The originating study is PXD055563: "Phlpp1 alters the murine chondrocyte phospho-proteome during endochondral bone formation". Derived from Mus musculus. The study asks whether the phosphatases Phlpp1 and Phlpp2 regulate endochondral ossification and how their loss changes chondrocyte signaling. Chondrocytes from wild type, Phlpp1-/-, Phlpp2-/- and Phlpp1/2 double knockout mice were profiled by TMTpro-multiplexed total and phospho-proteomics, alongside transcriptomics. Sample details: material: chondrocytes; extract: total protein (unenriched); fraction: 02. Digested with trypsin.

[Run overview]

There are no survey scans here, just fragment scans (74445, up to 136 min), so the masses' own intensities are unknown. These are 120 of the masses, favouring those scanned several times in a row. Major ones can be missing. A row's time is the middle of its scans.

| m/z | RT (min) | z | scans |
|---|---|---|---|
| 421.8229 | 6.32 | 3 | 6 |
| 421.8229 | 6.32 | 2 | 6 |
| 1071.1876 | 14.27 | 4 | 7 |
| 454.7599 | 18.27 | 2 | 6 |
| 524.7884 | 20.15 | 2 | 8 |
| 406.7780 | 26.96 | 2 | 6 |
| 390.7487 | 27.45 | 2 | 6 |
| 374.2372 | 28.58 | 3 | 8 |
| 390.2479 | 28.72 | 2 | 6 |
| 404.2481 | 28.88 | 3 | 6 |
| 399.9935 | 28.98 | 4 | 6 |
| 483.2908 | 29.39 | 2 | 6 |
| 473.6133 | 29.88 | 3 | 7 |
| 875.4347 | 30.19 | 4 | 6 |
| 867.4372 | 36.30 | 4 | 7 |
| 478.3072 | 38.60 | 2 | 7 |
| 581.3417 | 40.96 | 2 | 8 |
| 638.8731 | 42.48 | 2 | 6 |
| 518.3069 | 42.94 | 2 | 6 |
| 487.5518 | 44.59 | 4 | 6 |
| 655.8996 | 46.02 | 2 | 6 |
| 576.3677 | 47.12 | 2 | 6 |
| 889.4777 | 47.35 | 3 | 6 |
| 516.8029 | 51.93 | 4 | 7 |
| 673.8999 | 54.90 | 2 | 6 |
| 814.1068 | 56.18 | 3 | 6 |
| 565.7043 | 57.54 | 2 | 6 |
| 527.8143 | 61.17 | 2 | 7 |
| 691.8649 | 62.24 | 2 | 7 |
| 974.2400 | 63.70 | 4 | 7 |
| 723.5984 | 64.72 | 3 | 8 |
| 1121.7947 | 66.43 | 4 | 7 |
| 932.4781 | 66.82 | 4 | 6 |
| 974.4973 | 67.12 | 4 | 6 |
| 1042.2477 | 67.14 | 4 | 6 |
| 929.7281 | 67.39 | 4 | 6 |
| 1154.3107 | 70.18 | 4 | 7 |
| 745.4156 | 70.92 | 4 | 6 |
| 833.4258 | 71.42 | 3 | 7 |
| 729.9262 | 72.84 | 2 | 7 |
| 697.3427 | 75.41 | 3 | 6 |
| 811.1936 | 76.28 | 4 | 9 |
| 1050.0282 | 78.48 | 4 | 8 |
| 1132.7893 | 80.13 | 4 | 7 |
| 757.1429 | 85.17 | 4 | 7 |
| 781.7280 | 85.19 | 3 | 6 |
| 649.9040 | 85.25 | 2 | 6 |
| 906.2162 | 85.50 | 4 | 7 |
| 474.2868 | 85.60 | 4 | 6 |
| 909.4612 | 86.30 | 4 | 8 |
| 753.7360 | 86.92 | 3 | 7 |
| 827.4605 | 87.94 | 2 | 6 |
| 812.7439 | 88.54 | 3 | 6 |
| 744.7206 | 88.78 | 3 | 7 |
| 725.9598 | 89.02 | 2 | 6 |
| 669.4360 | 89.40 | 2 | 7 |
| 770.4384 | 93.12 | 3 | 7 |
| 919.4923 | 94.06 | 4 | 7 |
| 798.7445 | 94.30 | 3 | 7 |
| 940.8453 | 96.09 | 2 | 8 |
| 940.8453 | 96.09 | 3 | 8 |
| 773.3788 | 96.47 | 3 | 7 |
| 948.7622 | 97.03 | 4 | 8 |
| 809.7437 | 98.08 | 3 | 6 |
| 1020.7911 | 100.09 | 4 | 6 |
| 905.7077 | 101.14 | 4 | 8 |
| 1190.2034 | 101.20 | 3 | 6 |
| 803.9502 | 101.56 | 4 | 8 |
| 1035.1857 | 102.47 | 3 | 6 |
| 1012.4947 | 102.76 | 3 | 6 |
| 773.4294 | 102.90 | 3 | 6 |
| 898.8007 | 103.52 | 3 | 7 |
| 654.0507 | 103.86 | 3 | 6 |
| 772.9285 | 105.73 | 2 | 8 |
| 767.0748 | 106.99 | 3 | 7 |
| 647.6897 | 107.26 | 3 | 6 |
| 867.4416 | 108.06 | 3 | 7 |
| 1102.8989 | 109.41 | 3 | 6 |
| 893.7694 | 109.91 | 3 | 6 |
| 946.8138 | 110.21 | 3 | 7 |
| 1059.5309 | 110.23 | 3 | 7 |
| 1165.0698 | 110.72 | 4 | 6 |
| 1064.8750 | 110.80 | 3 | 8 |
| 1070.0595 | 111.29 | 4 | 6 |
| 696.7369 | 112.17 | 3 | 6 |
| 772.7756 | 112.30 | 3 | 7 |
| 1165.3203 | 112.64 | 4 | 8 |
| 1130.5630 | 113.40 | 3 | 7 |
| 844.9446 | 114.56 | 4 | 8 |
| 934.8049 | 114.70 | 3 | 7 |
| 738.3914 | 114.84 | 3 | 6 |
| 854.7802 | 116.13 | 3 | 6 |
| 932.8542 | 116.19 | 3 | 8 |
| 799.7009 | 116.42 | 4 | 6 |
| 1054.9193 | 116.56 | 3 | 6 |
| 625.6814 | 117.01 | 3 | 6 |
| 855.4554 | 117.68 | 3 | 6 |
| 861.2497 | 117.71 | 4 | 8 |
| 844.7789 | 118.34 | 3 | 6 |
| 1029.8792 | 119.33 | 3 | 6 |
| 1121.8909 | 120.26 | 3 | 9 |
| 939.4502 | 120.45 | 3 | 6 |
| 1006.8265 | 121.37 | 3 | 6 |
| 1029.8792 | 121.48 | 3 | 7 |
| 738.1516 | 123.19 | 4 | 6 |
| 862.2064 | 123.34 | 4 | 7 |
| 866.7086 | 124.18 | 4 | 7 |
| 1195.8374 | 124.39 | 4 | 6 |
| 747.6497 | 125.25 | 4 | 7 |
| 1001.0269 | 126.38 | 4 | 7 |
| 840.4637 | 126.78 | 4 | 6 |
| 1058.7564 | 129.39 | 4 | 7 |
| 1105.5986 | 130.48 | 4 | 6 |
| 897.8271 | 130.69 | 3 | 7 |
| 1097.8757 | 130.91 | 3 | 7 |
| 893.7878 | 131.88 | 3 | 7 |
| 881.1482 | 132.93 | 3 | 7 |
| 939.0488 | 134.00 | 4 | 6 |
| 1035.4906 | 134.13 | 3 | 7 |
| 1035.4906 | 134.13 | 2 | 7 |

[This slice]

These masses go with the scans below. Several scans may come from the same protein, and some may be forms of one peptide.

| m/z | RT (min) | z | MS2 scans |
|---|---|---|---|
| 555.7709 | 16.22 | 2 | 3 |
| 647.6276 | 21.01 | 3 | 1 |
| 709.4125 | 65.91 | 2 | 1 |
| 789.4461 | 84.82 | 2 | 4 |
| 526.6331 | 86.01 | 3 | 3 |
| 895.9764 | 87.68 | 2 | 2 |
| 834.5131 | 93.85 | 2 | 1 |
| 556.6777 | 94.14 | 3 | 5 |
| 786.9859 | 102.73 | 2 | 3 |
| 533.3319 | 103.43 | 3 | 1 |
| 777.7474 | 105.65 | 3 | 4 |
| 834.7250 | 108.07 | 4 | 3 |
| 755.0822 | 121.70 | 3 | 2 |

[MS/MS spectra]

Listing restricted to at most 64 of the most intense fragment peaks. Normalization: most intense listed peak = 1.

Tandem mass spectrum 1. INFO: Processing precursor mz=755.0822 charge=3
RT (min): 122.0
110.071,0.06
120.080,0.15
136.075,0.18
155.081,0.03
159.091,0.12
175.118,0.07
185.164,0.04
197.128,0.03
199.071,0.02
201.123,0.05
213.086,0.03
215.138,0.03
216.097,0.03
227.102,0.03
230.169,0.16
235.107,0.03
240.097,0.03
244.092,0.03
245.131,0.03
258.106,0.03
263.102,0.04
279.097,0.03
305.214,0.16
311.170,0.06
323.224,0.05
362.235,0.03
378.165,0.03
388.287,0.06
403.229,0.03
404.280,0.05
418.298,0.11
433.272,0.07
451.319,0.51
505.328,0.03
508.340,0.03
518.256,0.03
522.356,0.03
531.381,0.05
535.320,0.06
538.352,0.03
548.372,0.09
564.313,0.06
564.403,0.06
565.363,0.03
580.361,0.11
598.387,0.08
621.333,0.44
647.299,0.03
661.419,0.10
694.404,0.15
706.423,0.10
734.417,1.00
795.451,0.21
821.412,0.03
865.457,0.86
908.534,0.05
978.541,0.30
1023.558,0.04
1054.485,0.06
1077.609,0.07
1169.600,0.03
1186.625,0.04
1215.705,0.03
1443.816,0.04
Annotation:
m/z 136.075: imm(Y)
m/z 197.128: internal IT-18
m/z 215.138: internal IT
m/z 216.097: internal TN
m/z 244.092: internal NE
m/z 245.131: internal IM
m/z 279.097: internal YD
m/z 305.214: whole tag
m/z 362.235: b1
m/z 378.165: internal VYD
m/z 433.272: b2
m/z 451.319: y1
m/z 564.313: b3
m/z 580.361: y2
m/z 621.333: b4
m/z 694.404: y3
m/z 706.423: a5
m/z 734.417: b5
m/z 795.451: y4
m/z 865.457: b6
m/z 908.534: y5
m/z 978.541: b7
m/z 1023.558: y6
m/z 1077.609: b8
m/z 1169.600: y7-17
m/z 1186.625: y7
First choice: (tmtpro)-GAMGIMLVYDITNEK(tmtpro)
Confidence: 0.99
From: Ras-related protein Rab-8A (Rab8a, P55258) (or a close relative)

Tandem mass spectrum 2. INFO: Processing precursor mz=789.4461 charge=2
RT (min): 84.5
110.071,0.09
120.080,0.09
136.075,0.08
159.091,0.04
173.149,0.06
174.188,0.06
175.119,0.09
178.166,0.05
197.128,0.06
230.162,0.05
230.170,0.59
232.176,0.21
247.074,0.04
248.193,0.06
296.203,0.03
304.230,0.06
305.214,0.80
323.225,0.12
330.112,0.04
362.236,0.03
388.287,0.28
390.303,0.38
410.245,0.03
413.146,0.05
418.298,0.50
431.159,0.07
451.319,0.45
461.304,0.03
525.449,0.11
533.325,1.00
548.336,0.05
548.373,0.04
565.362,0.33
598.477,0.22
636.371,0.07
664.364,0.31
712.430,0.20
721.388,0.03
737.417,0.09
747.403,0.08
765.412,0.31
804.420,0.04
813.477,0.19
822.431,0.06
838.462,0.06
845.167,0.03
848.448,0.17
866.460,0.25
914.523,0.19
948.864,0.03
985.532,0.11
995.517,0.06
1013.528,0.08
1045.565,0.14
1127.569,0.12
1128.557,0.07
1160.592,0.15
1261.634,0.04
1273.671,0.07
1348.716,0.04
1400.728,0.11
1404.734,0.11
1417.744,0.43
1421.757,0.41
Annotation:
m/z 120.080: imm(F)
m/z 247.074: internal DM
m/z 305.214: whole tag
m/z 390.303: a1
m/z 418.298: b1
m/z 451.319: y1
m/z 533.325: b2
m/z 548.336: y2-17
m/z 565.362: y2
m/z 636.371: a3
m/z 664.364: b3
m/z 712.430: y3
m/z 737.417: a4
m/z 747.403: b4-18
m/z 765.412: b4
m/z 813.477: y4
m/z 838.462: a5
m/z 848.448: b5-18
m/z 866.460: b5
m/z 914.523: y5
m/z 985.532: a6
m/z 995.517: b6-18
m/z 1013.528: b6
m/z 1045.565: y6
m/z 1127.569: b7
m/z 1160.592: y7
First choice: (tmtpro)-IDMTTFNK(tmtpro)
Confidence: 0.99
From: Protein delta homolog 1 (Dlk1, Q09163)

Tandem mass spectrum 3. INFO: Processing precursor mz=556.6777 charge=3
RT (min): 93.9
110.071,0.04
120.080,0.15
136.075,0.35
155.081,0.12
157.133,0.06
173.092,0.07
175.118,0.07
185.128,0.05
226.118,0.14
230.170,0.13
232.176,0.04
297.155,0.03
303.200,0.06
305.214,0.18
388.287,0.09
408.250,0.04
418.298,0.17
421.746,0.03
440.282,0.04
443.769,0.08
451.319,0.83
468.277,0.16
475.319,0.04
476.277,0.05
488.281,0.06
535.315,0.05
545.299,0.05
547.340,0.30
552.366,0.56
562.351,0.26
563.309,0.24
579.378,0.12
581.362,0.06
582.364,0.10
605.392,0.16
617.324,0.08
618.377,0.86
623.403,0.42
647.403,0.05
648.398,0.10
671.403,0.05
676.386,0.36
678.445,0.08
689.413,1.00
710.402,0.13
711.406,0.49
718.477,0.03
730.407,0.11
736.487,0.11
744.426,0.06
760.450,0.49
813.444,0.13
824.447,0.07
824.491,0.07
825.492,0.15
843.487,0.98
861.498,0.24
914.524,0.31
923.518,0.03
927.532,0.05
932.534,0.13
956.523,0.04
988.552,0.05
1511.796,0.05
Annotation:
m/z 155.081: internal AT-18
m/z 157.133: internal AL-28
m/z 173.092: internal AT
m/z 185.128: internal AL
m/z 303.200: y3-18^2
m/z 305.214: whole tag
m/z 418.298: b1
m/z 451.319: y1
m/z 547.340: b2
m/z 552.366: y2
m/z 605.392: y3-18
m/z 618.377: b3
m/z 623.403: y3
m/z 671.403: b4-18
m/z 689.413: b4
m/z 718.477: y4-18
m/z 736.487: y4
m/z 760.450: b5
m/z 843.487: b6-18
m/z 861.498: b6
m/z 914.524: b7-18
m/z 932.534: b7
First choice: (tmtpro)-LEAAATALATK(tmtpro)
Confidence: 0.99
From: Large ribosomal subunit protein uL4 (Rpl4, Q9D8E6)

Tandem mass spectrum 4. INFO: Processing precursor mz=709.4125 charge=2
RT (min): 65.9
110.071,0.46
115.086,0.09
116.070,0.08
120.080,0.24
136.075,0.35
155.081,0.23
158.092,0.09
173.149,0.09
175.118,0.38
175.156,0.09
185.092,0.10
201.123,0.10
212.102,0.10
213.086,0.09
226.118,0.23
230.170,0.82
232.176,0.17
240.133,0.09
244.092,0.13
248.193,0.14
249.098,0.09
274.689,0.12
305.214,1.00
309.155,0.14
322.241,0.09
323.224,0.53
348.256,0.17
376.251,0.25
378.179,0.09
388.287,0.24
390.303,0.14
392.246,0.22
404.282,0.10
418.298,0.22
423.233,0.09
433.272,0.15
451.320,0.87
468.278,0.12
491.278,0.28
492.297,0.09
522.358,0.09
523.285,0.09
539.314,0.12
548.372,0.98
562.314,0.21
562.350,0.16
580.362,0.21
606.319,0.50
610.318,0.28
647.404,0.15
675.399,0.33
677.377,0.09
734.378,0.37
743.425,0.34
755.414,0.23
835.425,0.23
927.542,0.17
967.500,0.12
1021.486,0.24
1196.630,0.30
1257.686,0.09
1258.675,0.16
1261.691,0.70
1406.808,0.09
Annotation:
m/z 136.075: imm(Y)
m/z 305.214: whole tag
m/z 348.256: a1
m/z 376.251: b1
m/z 451.320: y1
m/z 491.278: b2
m/z 562.314: b3
m/z 562.350: y2-18
m/z 580.362: y2
m/z 647.404: a4
m/z 675.399: b4
m/z 743.425: y3
m/z 927.542: y5
m/z 967.500: b6
First choice: (tmtpro)-ADALYEK(tmtpro)
Confidence: 0.99
From: Nitric oxide-associated protein 1 (Noa1, Q9JJG9)

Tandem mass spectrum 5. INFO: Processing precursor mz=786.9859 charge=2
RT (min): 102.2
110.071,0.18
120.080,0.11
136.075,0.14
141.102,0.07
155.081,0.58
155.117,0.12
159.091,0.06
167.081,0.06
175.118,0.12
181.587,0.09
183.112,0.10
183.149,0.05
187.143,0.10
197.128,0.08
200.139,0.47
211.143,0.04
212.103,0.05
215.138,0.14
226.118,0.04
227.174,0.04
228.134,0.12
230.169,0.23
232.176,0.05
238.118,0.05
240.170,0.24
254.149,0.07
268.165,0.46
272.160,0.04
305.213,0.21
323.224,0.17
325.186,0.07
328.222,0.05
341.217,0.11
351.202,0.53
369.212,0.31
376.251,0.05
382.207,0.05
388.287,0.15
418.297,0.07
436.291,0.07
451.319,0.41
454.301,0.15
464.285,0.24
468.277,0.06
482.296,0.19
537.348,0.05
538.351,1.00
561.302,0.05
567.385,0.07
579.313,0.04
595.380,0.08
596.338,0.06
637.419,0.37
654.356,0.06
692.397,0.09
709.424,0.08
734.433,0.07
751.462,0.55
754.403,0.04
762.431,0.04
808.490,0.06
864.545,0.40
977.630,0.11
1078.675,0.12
Annotation:
m/z 200.139: a2
m/z 228.134: b2
m/z 254.149: internal GIT-18
m/z 268.165: internal IPG
m/z 272.160: internal GIT
m/z 305.213: whole tag
m/z 325.186: b3
m/z 328.222: internal ITL
m/z 341.217: internal LLN
m/z 369.212: internal PGIT
m/z 382.207: b4
m/z 451.319: y1
m/z 482.296: internal PGITL
m/z 538.351: y2
m/z 579.313: b6-17
m/z 595.380: internal PGITLL
m/z 596.338: b6
m/z 637.419: y3
m/z 692.397: b7-17
m/z 709.424: b7
m/z 734.433: y4-17
m/z 751.462: y4
m/z 864.545: y5
m/z 977.630: y6
m/z 1078.675: y7
First choice: NIPGITLLNVSK(tmtpro)
Confidence: 0.99
From: Large ribosomal subunit protein uL4 (Rpl4, Q9D8E6)

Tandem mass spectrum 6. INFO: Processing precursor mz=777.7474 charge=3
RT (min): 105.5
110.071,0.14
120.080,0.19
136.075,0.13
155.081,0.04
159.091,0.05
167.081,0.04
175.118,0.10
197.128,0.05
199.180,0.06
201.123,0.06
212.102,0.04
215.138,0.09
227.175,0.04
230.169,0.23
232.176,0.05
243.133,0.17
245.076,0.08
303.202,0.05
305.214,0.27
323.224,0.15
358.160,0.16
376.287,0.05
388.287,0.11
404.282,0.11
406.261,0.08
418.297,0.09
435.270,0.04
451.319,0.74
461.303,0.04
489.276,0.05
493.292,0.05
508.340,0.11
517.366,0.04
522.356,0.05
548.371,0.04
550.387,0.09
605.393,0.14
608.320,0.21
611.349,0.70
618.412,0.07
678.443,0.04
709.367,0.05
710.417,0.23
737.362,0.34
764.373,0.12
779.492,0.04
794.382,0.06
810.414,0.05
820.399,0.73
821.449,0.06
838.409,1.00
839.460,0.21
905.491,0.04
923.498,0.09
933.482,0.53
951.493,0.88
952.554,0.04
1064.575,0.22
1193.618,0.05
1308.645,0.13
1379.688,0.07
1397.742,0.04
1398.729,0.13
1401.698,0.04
Annotation:
m/z 197.128: internal TL-18
m/z 199.180: internal LL-28
m/z 215.138: internal TL
m/z 227.175: internal LL
m/z 243.133: internal LE
m/z 245.076: internal DE
m/z 305.214: whole tag
m/z 358.160: internal LED
m/z 406.261: b1
m/z 451.319: y1
m/z 493.292: b2
m/z 608.320: b3
m/z 611.349: y2
m/z 709.367: a4
m/z 710.417: y3
m/z 737.362: b4
m/z 810.414: a5
m/z 820.399: b5-18
m/z 821.449: y4-18
m/z 838.409: b5
m/z 839.460: y4
m/z 923.498: a6
m/z 933.482: b6-18
m/z 951.493: b6
m/z 1064.575: b7
m/z 1193.618: b8
m/z 1308.645: b9
m/z 1379.688: b10
First choice: (tmtpro)-TSDETLLEDAIEVC(cam)K(tmtpro)
Confidence: 0.99
From: Ubiquitin carboxyl-terminal hydrolase isozyme L3 (Uchl3, Q9JKB1)

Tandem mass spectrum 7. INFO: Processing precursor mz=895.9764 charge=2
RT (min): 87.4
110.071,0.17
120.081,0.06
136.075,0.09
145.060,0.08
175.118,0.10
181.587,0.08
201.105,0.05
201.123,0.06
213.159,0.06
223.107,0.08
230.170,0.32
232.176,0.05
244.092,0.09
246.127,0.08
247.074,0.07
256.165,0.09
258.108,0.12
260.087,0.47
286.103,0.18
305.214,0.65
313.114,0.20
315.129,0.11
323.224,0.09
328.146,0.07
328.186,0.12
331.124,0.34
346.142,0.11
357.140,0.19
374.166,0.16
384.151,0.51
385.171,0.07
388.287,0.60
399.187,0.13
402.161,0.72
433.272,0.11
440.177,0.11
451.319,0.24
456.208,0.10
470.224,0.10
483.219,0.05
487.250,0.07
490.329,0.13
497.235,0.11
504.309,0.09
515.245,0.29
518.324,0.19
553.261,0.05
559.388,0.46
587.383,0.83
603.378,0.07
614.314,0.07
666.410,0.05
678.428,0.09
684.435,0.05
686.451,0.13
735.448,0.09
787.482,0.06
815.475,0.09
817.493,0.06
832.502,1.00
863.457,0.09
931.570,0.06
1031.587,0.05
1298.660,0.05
Annotation:
m/z 305.214: whole tag
m/z 433.272: b1
m/z 451.319: y1
m/z 504.309: b2
m/z 603.378: b3
m/z 666.410: y3
m/z 863.457: b5
First choice: (tmtpro)-QAVMEMMSQK(tmtpro)
Confidence: 0.90
From: Prefoldin subunit 5 (Pfdn5, Q9WU28)

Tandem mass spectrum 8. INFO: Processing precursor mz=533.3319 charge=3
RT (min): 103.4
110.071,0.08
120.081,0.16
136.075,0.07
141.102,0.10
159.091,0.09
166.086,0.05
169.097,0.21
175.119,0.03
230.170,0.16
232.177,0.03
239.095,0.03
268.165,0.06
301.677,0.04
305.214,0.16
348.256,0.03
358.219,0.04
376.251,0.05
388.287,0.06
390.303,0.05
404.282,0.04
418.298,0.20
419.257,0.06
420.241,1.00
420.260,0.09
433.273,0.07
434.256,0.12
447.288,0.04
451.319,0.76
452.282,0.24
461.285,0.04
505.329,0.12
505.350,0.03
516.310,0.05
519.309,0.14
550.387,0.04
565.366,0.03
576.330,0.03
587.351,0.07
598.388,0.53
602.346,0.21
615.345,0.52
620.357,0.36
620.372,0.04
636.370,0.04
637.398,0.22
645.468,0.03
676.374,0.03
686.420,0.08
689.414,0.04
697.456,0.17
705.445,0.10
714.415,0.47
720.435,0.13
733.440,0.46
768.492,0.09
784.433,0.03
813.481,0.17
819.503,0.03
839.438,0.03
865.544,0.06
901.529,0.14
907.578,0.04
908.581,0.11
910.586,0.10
Annotation:
m/z 120.081: imm(F)
m/z 141.102: internal PA-28
m/z 169.097: internal PA
m/z 268.165: internal PAV
m/z 305.214: whole tag
m/z 420.241: b1
m/z 433.273: y5^2
m/z 451.319: y1
m/z 519.309: b2
m/z 598.388: y2
m/z 602.346: b3-18
m/z 620.357: b3
m/z 697.456: y3
m/z 705.445: a4
m/z 733.440: b4
m/z 768.492: y4
m/z 865.544: y5
m/z 901.529: b6
First choice: (tmtpro)-N(deam)VTLPAVFK(tmtpro)
Confidence: 0.99
From: Large ribosomal subunit protein uL4 (Rpl4, Q9D8E6)

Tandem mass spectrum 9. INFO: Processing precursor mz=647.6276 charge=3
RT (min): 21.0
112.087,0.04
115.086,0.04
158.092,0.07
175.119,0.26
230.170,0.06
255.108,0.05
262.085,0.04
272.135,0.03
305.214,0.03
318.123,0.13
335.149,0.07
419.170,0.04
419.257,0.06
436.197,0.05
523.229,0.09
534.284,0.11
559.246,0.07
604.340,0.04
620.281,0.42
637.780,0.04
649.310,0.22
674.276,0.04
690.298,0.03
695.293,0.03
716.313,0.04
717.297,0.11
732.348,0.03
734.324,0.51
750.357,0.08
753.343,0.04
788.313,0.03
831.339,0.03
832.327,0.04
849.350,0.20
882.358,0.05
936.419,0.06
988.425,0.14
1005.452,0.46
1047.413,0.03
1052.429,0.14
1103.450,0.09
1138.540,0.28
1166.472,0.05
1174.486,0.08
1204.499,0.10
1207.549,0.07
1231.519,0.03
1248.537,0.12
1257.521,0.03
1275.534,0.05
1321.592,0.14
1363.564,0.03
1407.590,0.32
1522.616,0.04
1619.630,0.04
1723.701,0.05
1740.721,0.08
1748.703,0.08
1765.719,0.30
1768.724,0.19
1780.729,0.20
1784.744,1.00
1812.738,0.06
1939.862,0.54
Annotation:
m/z 112.087: imm(R-17)
m/z 158.092: y1-17
m/z 175.119: y1
m/z 262.085: internal TC(cam)
m/z 272.135: internal DR
m/z 305.214: whole tag
m/z 318.123: y2-17
m/z 335.149: y2
m/z 419.170: y3-17
m/z 419.257: b1
m/z 436.197: y3
m/z 523.229: y4
m/z 534.284: b2
m/z 620.281: y5
m/z 637.780: y11-18^2
m/z 649.310: b3
m/z 695.293: y12-18^2
m/z 716.313: y6-18
m/z 717.297: y6-17
m/z 732.348: b4-18
m/z 734.324: y6
m/z 750.357: b4
m/z 753.343: b11^2
m/z 831.339: y7-18
m/z 832.327: y7-17
m/z 849.350: y7
m/z 936.419: b6
m/z 988.425: y8-17
m/z 1005.452: y8
m/z 1103.450: y9-17
m/z 1174.486: y10-17
m/z 1207.549: b8
m/z 1275.534: y11-17
m/z 1321.592: b9
m/z 1407.590: y12
m/z 1522.616: y13
First choice: (tmtpro)-NDDTADRDNPSTC(cam)R
Confidence: 0.99
From: UDP-N-acetylhexosamine pyrophosphorylase-like protein 1 (Uap1l1, Q3TW96)

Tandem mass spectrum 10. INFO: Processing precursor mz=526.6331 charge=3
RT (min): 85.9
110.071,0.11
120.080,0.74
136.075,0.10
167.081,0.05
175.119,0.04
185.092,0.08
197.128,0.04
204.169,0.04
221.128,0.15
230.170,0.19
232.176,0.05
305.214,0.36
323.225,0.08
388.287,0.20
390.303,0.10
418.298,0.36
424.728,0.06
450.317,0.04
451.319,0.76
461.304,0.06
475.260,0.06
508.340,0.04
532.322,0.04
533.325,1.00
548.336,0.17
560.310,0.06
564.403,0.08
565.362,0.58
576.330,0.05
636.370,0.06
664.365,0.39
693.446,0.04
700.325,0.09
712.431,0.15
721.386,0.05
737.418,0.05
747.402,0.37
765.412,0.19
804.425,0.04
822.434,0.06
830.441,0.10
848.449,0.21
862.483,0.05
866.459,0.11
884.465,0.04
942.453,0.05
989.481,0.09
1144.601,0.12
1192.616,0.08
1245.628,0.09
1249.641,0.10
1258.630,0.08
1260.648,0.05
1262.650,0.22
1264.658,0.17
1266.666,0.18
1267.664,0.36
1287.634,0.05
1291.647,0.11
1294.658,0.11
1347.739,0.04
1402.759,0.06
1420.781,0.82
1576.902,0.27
Same neutral mass as scan 2, in a different charge state. Shared peaks include scan 2's b1, b2, b3, b4, b5, y1, y2 and y3.
Annotation:
m/z 120.080: imm(F)
m/z 305.214: whole tag
m/z 390.303: a1
m/z 418.298: b1
m/z 451.319: y1
m/z 533.325: b2
m/z 548.336: y2-17
m/z 565.362: y2
m/z 636.370: a3
m/z 664.365: b3
m/z 712.431: y3
m/z 737.418: a4
m/z 747.402: b4-18
m/z 765.412: b4
m/z 848.449: b5-18
m/z 866.459: b5
First choice: (tmtpro)-IDMTTFNK(tmtpro)
Confidence: 0.99
From: Protein delta homolog 1 (Dlk1, Q09163)

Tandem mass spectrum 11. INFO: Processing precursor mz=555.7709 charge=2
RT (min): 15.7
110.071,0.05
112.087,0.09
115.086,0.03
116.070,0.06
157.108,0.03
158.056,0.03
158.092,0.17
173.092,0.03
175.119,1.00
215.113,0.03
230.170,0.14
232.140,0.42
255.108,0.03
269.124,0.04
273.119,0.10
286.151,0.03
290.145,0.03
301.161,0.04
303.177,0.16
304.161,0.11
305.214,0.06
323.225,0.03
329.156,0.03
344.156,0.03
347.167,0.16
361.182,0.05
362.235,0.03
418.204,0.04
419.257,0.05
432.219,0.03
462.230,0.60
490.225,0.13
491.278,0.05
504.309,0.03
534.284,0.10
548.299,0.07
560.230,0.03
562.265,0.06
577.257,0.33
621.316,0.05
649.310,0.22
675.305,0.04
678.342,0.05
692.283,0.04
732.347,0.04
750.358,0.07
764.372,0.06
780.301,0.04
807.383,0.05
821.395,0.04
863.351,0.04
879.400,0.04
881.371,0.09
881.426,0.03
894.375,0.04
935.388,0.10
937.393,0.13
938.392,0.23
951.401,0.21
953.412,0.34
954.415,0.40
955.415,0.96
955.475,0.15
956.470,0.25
Against scan 9, this peptide measures about 830.33 Da lighter. The peaks in common include that scan's b1, b2, b3, b4 and y1. Shifted by that mass: that scan's y12 to 577.257 (y5 here), y13 to 692.283 (y6 here).
Annotation:
m/z 112.087: imm(R-17)
m/z 157.108: y1-18
m/z 158.092: y1-17
m/z 175.119: y1
m/z 273.119: y2-17
m/z 290.145: y2
m/z 305.214: whole tag
m/z 344.156: y3-17
m/z 361.182: y3
m/z 419.257: b1
m/z 462.230: y4
m/z 534.284: b2
m/z 560.230: y5-17
m/z 577.257: y5
m/z 621.316: a3
m/z 649.310: b3
m/z 692.283: y6
m/z 732.347: b4-18
m/z 750.358: b4
m/z 821.395: b5
First choice: (tmtpro)-NDDTADR
Confidence: 0.95
From: UDP-N-acetylhexosamine pyrophosphorylase-like protein 1 (Uap1l1, Q3TW96)

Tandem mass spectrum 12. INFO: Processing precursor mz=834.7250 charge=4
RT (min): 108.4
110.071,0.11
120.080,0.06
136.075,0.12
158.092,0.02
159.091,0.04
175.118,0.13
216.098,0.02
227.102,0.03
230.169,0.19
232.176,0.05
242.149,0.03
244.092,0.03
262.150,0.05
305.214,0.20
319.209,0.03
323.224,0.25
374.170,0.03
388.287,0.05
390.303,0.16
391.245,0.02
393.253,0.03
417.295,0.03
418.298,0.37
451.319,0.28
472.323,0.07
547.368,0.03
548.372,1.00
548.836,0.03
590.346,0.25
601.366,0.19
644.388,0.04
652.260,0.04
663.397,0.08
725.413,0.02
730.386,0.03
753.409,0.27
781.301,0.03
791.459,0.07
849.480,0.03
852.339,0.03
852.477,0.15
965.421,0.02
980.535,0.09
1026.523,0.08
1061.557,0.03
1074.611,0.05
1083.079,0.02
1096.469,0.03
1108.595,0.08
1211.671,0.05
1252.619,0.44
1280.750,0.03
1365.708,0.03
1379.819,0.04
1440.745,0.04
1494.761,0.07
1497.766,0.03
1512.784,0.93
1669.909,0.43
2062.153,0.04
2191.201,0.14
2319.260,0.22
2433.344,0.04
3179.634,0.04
Annotation: none made
First choice: not identified
Some peaks fit a peptide that may have been co-isolated: (tmtpro)-LPEFYDEALLR, charge 2, m/z 835.46; its peaks: y1 175.118, y4 472.323, y5 601.366, b4 791.459, y8 1026.523, y10 1252.619

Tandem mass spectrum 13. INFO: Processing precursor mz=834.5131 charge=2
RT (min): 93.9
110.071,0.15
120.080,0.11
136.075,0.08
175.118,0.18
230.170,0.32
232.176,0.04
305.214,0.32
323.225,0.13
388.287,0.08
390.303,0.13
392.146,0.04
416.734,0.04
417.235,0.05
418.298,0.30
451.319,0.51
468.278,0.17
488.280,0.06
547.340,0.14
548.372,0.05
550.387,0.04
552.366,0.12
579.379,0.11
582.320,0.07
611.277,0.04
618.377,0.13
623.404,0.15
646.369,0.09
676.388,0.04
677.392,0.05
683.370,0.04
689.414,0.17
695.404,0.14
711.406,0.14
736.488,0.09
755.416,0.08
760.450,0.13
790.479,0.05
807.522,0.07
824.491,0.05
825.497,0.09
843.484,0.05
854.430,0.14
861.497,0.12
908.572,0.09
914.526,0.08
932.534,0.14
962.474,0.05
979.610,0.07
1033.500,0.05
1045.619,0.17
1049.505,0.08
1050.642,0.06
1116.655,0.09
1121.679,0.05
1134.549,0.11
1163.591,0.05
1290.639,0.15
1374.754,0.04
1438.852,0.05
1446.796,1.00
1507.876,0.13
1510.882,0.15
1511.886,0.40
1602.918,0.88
Same neutral mass as scan 3, at another charge and at about the same time. Shared peaks include that scan's b4, b5, b6, b7, y1, y2, y3 and y4.
Annotation:
m/z 305.214: whole tag
m/z 390.303: a1
m/z 418.298: b1
m/z 451.319: y1
m/z 547.340: b2
m/z 552.366: y2
m/z 618.377: b3
m/z 623.404: y3
m/z 689.414: b4
m/z 736.488: y4
m/z 760.450: b5
m/z 807.522: y5
m/z 843.484: b6-18
m/z 861.497: b6
m/z 908.572: y6
m/z 914.526: b7-18
m/z 932.534: b7
m/z 979.610: y7
m/z 1045.619: b8
m/z 1050.642: y8
m/z 1116.655: b9
m/z 1121.679: y9
First choice: (tmtpro)-LEAAATALATK(tmtpro)
Confidence: 0.99
From: Large ribosomal subunit protein uL4 (Rpl4, Q9D8E6)

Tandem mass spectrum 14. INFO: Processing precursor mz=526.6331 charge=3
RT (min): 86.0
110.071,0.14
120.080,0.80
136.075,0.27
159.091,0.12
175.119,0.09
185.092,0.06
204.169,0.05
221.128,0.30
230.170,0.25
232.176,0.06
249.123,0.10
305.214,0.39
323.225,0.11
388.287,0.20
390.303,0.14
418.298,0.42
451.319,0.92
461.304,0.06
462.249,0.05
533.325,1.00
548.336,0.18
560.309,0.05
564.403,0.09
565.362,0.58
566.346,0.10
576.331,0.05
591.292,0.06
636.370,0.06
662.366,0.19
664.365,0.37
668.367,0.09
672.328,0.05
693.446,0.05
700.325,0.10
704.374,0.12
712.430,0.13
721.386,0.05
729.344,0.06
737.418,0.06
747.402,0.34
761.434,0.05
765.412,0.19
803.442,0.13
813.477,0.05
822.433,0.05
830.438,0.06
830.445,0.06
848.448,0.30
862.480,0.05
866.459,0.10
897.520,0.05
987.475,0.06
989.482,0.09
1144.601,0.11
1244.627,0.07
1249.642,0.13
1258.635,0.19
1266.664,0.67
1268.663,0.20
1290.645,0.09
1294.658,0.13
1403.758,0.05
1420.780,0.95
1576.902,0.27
Same precursor as scan 10 and at about the same time. Recurring here: scan 10's b1, b2, b3, b4, b5, y1, y2 and y3.
Annotation:
m/z 120.080: imm(F)
m/z 221.128: internal TF-28
m/z 249.123: internal TF
m/z 305.214: whole tag
m/z 390.303: a1
m/z 418.298: b1
m/z 451.319: y1
m/z 533.325: b2
m/z 548.336: y2-17
m/z 565.362: y2
m/z 636.370: a3
m/z 664.365: b3
m/z 712.430: y3
m/z 737.418: a4
m/z 747.402: b4-18
m/z 765.412: b4
m/z 813.477: y4
m/z 848.448: b5-18
m/z 866.459: b5
First choice: (tmtpro)-IDMTTFNK(tmtpro)
Confidence: 0.99
From: Protein delta homolog 1 (Dlk1, Q09163)

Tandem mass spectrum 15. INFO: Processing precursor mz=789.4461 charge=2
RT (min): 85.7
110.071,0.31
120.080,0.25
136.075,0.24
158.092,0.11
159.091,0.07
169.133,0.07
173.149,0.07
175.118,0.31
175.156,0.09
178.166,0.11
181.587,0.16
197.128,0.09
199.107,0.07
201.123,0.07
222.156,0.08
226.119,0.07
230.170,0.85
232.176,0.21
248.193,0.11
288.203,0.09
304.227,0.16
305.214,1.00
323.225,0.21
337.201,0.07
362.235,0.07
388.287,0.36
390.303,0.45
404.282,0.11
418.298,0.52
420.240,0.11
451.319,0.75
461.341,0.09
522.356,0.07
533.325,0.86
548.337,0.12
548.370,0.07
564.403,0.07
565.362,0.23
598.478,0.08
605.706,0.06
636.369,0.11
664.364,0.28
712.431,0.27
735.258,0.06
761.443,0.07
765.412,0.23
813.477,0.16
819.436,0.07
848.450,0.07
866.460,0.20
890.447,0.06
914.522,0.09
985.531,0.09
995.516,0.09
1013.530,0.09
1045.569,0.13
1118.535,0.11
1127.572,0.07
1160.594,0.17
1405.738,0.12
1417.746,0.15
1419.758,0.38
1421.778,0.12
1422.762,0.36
Same precursor as scan 2. Recurring here: that scan's b7, y1, y2, y3, y4, y5, y6 and y7.
Annotation:
m/z 120.080: imm(F)
m/z 305.214: whole tag
m/z 390.303: a1
m/z 418.298: b1
m/z 451.319: y1
m/z 533.325: b2
m/z 548.337: y2-17
m/z 565.362: y2
m/z 636.369: a3
m/z 664.364: b3
m/z 712.431: y3
m/z 765.412: b4
m/z 813.477: y4
m/z 848.450: b5-18
m/z 866.460: b5
m/z 914.522: y5
m/z 985.531: a6
m/z 995.516: b6-18
m/z 1013.530: b6
m/z 1045.569: y6
m/z 1127.572: b7
m/z 1160.594: y7
First choice: (tmtpro)-IDMTTFNK(tmtpro)
Confidence: 0.99
From: Protein delta homolog 1 (Dlk1, Q09163)

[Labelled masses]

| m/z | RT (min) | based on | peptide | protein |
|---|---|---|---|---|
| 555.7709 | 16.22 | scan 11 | (tmtpro)-NDDTADR | Uap1l1 |
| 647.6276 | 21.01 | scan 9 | (tmtpro)-NDDTADRDNPSTC(cam)R | Uap1l1 |
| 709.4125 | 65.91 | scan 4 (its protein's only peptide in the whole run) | (tmtpro)-ADALYEK(tmtpro) | Noa1 (rests on one peptide) |
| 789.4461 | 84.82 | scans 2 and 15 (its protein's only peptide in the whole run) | (tmtpro)-IDMTTFNK(tmtpro) | Dlk1 (rests on one peptide) |
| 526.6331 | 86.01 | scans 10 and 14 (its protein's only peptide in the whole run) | (tmtpro)-IDMTTFNK(tmtpro) | Dlk1 (rests on one peptide) |
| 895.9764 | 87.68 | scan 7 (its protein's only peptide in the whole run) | (tmtpro)-QAVMEMMSQK(tmtpro) | Pfdn5 (rests on one peptide) |
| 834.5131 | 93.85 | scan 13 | (tmtpro)-LEAAATALATK(tmtpro) | Rpl4 |
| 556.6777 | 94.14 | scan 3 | (tmtpro)-LEAAATALATK(tmtpro) | Rpl4 |
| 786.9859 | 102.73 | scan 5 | NIPGITLLNVSK(tmtpro) | Rpl4 |
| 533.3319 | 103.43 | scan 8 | (tmtpro)-N(deam)VTLPAVFK(tmtpro) | Rpl4 |
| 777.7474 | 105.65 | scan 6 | (tmtpro)-TSDETLLEDAIEVC(cam)K(tmtpro) | Uchl3 |
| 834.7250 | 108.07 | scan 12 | not assigned | - |
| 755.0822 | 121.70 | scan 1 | (tmtpro)-GAMGIMLVYDITNEK(tmtpro) | Rab8a (or a close relative) |

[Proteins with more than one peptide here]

- Scans 3, 5, 8 and 13: 3 peptides of Large ribosomal subunit protein uL4 (Rpl4, Q9D8E6). These scans cover residues 21-29, 223-234 and 354-364 of its 419 residues.
- Scans 9 and 11: 2 peptides of UDP-N-acetylhexosamine pyrophosphorylase-like protein 1 (Uap1l1, Q3TW96). These scans cover residues 411-424 of its 507 residues.